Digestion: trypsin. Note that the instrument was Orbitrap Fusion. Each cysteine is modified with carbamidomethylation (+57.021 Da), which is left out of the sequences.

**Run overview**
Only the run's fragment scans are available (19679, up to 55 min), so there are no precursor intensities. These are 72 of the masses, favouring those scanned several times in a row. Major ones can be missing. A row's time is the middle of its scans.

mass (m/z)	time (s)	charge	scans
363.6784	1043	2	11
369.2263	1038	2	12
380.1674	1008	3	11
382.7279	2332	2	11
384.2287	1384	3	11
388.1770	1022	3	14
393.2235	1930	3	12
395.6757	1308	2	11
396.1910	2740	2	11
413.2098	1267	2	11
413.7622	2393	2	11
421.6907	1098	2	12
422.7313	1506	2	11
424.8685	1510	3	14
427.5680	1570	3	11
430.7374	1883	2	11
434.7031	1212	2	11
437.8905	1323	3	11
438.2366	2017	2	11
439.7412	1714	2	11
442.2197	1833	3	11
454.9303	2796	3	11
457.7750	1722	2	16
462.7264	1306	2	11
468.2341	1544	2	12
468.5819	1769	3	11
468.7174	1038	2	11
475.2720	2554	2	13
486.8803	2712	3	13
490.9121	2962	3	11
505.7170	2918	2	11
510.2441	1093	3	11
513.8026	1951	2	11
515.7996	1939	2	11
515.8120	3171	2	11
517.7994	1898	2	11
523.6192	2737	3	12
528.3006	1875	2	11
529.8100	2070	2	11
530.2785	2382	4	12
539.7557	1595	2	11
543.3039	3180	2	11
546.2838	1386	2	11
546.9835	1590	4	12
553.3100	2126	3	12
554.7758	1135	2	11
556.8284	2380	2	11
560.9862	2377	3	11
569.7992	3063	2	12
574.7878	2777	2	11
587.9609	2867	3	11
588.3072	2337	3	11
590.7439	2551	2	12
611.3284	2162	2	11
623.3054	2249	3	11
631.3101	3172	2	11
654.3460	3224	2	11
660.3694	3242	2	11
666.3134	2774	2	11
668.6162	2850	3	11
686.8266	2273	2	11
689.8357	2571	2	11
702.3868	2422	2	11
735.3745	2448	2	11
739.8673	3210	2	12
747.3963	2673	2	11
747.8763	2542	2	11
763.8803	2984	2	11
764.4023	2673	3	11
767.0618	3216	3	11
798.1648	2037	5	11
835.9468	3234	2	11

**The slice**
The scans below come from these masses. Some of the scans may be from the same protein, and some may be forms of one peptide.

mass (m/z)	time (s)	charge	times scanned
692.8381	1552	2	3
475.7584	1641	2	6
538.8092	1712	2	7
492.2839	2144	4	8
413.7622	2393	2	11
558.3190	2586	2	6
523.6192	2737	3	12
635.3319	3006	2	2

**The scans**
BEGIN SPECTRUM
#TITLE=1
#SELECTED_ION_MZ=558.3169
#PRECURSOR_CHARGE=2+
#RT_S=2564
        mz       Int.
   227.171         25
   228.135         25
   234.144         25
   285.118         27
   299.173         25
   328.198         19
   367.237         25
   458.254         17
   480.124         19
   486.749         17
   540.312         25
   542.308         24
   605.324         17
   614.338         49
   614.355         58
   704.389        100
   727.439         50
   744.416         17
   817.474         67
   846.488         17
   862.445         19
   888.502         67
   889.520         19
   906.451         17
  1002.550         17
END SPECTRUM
Proposed peptide: LNALVEELSK (90%)
Fragment annotation: [(704.389, "y(6)"), (817.474, "y(7)"), (888.502, "y(8)"), (228.135, "b(2)"), (234.144, "y(2)"), (299.173, "b(3)"), (458.254, "y(4)-H2O"), (605.324, "y(5)"), (1002.550, "y(9)")]

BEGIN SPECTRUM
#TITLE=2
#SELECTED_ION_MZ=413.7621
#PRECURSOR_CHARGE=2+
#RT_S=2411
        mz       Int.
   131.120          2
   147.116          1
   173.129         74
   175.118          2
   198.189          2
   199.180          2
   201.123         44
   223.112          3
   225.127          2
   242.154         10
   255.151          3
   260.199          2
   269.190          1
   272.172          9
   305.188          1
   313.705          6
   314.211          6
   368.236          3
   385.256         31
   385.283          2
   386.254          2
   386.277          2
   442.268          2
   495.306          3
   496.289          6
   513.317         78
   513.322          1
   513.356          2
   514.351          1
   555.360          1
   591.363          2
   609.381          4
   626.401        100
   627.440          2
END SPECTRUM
Proposed peptide: VTLQLPR (85%); else SLLQPIR (10%)
Fragment annotation under the best match: [(626.401, "y(5)"), (513.317, "y(4)"), (173.129, "a(2)"), (201.123, "b(2)"), (385.256, "y(3)"), (272.172, "y(2)"), (496.289, "y(4)-NH3"), (314.211, "b(3)"), (313.705, "y(5)^2+"), (609.381, "y(5)-NH3"), (495.306, "y(4)-H2O"), (368.236, "y(3)-NH3"), (442.268, "b(4)"), (175.118, "y(1)"), (305.188, "y(5)-NH3^2+"), (555.360, "b(5)")]

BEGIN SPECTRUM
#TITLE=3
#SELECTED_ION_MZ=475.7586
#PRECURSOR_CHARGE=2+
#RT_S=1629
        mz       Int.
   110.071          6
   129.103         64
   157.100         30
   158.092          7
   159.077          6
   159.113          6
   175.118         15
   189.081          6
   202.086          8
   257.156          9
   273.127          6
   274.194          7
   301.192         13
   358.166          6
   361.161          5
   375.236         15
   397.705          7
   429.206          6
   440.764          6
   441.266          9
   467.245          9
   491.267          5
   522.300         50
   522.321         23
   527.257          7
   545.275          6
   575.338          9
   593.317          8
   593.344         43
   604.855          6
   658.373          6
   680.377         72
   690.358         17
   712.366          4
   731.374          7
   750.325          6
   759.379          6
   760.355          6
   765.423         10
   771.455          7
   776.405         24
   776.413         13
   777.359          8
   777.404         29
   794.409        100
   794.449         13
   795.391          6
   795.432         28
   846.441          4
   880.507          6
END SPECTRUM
Proposed peptide: GVNSAFTVR (99%)
Fragment annotation: [(794.409, "y(7)"), (680.377, "y(6)"), (129.103, "a(2)"), (522.300, "y(4)"), (593.344, "y(5)"), (157.100, "b(2)"), (777.404, "y(7)-NH3"), (776.405, "b(8)"), (175.118, "y(1)"), (375.236, "y(3)"), (257.156, "y(2)-NH3"), (575.338, "y(5)-H2O"), (467.245, "p-NH3^2+"), (397.705, "y(7)^2+"), (158.092, "y(1)-NH3"), (358.166, "b(4)"), (159.077, "internal-SA"), (429.206, "b(5)"), (759.379, "b(8)-NH3")]

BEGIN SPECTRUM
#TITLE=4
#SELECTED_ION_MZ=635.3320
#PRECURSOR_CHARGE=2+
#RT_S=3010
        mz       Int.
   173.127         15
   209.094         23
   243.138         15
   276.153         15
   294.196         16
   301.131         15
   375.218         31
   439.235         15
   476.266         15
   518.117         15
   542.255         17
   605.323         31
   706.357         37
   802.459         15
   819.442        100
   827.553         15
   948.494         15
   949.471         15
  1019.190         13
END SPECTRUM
Proposed peptide: [Gln->pyro-Glu]-QPLELTETVEK (99%)
Fragment annotation: [(819.442, "y(7)"), (706.357, "y(6)"), (375.218, "y(3)"), (605.323, "y(5)"), (209.094, "b(2)"), (276.153, "y(2)"), (476.266, "y(4)"), (948.494, "y(8)")]

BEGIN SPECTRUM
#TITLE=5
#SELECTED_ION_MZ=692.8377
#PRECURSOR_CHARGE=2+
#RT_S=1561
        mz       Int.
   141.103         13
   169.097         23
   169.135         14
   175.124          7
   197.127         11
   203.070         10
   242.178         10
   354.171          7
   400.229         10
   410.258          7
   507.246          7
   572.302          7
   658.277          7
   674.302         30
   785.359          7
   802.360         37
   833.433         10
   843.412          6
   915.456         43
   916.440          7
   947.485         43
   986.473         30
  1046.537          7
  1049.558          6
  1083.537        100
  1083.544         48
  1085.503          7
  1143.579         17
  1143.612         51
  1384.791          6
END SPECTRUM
Proposed peptide: SDVPALQNCPQR (99%)
Fragment annotation: [(1083.537, "y(9)"), (915.456, "y(7)"), (802.360, "y(6)"), (674.302, "y(5)"), (986.473, "y(8)"), (169.097, "internal-PA"), (169.135, "internal-VP-CO"), (141.103, "internal-PA-CO"), (197.127, "internal-VP"), (203.070, "b(2)"), (400.229, "y(3)")]

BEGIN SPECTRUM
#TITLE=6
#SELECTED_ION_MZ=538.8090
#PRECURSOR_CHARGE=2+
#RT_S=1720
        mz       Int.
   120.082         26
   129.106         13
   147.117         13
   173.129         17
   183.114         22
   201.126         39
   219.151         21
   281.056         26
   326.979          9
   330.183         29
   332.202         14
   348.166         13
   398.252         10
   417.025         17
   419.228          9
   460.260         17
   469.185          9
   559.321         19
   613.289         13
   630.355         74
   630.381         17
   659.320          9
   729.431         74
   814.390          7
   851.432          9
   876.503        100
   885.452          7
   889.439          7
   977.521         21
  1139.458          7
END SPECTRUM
Proposed peptide: VTFVAVQGQK (99%)
Fragment annotation: [(876.503, "y(8)"), (729.431, "y(7)"), (630.355, "y(6)"), (201.126, "b(2)"), (330.183, "b(3)-H2O"), (120.082, "F immonium"), (183.114, "b(2)-H2O"), (559.321, "y(5)"), (173.129, "a(2)"), (460.260, "y(4)"), (332.202, "y(3)")]

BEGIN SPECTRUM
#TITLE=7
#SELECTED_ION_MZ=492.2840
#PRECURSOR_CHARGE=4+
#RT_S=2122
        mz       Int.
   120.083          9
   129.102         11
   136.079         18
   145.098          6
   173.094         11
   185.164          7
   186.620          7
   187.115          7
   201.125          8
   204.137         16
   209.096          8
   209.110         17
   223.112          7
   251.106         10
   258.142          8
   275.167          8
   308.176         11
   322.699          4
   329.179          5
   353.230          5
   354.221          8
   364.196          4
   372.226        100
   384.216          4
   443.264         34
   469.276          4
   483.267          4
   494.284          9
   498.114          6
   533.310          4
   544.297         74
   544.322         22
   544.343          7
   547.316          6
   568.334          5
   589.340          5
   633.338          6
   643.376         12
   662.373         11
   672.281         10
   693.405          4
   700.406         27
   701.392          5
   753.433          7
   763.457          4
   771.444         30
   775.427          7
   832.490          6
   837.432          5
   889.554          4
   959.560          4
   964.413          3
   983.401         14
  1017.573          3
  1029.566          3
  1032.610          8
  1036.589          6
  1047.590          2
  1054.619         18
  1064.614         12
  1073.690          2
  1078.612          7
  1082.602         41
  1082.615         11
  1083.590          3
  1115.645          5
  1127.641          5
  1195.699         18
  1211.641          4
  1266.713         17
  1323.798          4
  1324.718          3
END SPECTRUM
Proposed peptide: AHVTKPVVSYIAGVTAPAGK (99%)
Fragment annotation: [(372.226, "y(4)"), (1082.602, "b(10)"), (443.264, "y(5)"), (771.444, "y(9)"), (700.406, "y(8)"), (544.322, "y(6)"), (136.079, "Y immonium"), (1195.699, "b(11)"), (1266.713, "b(12)"), (204.137, "y(2)"), (1064.614, "b(10)-H2O"), (643.376, "y(7)"), (308.176, "b(3)"), (662.373, "b(13)^2+"), (129.102, "y(1)-H2O"), (173.094, "internal-TA"), (251.106, "internal-SY"), (275.167, "y(3)"), (201.125, "internal-VT"), (258.142, "y(3)-NH3"), (753.433, "y(9)-H2O"), (186.620, "y(4)^2+"), (145.098, "internal-TA-CO"), (832.490, "b(8)"), (589.340, "b(11)-H2O^2+"), (1029.566, "y(11)-H2O"), (1047.590, "y(11)")]

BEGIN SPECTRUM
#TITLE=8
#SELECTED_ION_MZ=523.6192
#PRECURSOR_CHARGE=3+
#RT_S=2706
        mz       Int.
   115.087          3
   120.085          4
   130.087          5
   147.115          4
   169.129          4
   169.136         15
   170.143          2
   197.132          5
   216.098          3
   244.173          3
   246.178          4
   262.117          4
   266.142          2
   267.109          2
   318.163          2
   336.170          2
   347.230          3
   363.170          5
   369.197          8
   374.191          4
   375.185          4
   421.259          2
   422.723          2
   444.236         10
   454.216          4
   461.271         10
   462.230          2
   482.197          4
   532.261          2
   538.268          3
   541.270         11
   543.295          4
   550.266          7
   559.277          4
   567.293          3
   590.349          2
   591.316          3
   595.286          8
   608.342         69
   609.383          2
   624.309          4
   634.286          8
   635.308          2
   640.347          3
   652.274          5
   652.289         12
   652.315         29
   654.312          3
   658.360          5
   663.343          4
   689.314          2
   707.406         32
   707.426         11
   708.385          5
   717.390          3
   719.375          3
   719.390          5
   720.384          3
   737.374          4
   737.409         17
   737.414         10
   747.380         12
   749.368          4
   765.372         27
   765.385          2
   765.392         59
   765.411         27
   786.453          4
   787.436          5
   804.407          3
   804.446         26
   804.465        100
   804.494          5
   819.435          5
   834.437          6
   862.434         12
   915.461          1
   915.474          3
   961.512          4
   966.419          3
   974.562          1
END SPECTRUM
Proposed peptide: GGTEHLGLPVFNTVK (99%)
Fragment annotation: [(804.465, "y(7)"), (608.342, "y(5)"), (765.392, "b(8)"), (707.406, "y(6)"), (652.315, "b(7)"), (747.380, "b(8)-H2O"), (862.434, "b(9)"), (461.271, "y(4)"), (595.286, "b(6)"), (634.286, "b(7)-H2O"), (658.360, "internal-PVFNTV"), (787.436, "y(7)-NH3"), (130.087, "y(1)-NH3"), (719.390, "y(13)-NH3^2+"), (246.178, "y(2)"), (374.191, "b(8)-H2O^2+"), (482.197, "b(5)"), (786.453, "y(7)-H2O"), (147.115, "y(1)"), (262.117, "internal-FN"), (624.309, "a(7)"), (961.512, "b(10)"), (591.316, "y(5)-NH3"), (347.230, "y(3)"), (216.098, "b(3)"), (567.293, "a(6)"), (422.723, "b(9)-H2O^2+"), (421.259, "internal-HLGL"), (267.109, "internal-EH"), (974.562, "y(9)")]

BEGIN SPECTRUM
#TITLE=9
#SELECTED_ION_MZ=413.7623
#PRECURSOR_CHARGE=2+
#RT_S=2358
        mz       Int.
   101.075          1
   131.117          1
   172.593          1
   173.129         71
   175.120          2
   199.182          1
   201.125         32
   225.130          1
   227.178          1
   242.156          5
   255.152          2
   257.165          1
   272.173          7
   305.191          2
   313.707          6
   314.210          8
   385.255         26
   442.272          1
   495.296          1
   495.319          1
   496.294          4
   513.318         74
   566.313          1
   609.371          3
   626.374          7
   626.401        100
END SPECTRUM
The same precursor as scan 2. The peaks in common include scan 2's b(3), b(4), y(1), y(2), y(3), y(4), y(5) and y(5)^2+.
Proposed peptide: VTLQLPR (90%); else SLLQPIR (10%)
Fragment annotation under the best match: [(626.401, "y(5)"), (513.318, "y(4)"), (173.129, "a(2)"), (201.125, "b(2)"), (385.255, "y(3)"), (314.210, "b(3)"), (272.173, "y(2)"), (313.707, "y(5)^2+"), (496.294, "y(4)-NH3"), (609.371, "y(5)-NH3"), (305.191, "y(5)-NH3^2+"), (175.120, "y(1)"), (255.152, "y(2)-NH3"), (442.272, "b(4)"), (257.165, "y(4)^2+")]

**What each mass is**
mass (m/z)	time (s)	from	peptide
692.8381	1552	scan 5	SDVPALQNCPQR
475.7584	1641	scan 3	GVNSAFTVR
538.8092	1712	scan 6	VTFVAVQGQK
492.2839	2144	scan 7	AHVTKPVVSYIAGVTAPAGK
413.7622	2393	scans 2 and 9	VTLQLPR
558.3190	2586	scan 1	LNALVEELSK
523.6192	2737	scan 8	GGTEHLGLPVFNTVK
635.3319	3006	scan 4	[Gln->pyro-Glu]-QPLELTETVEK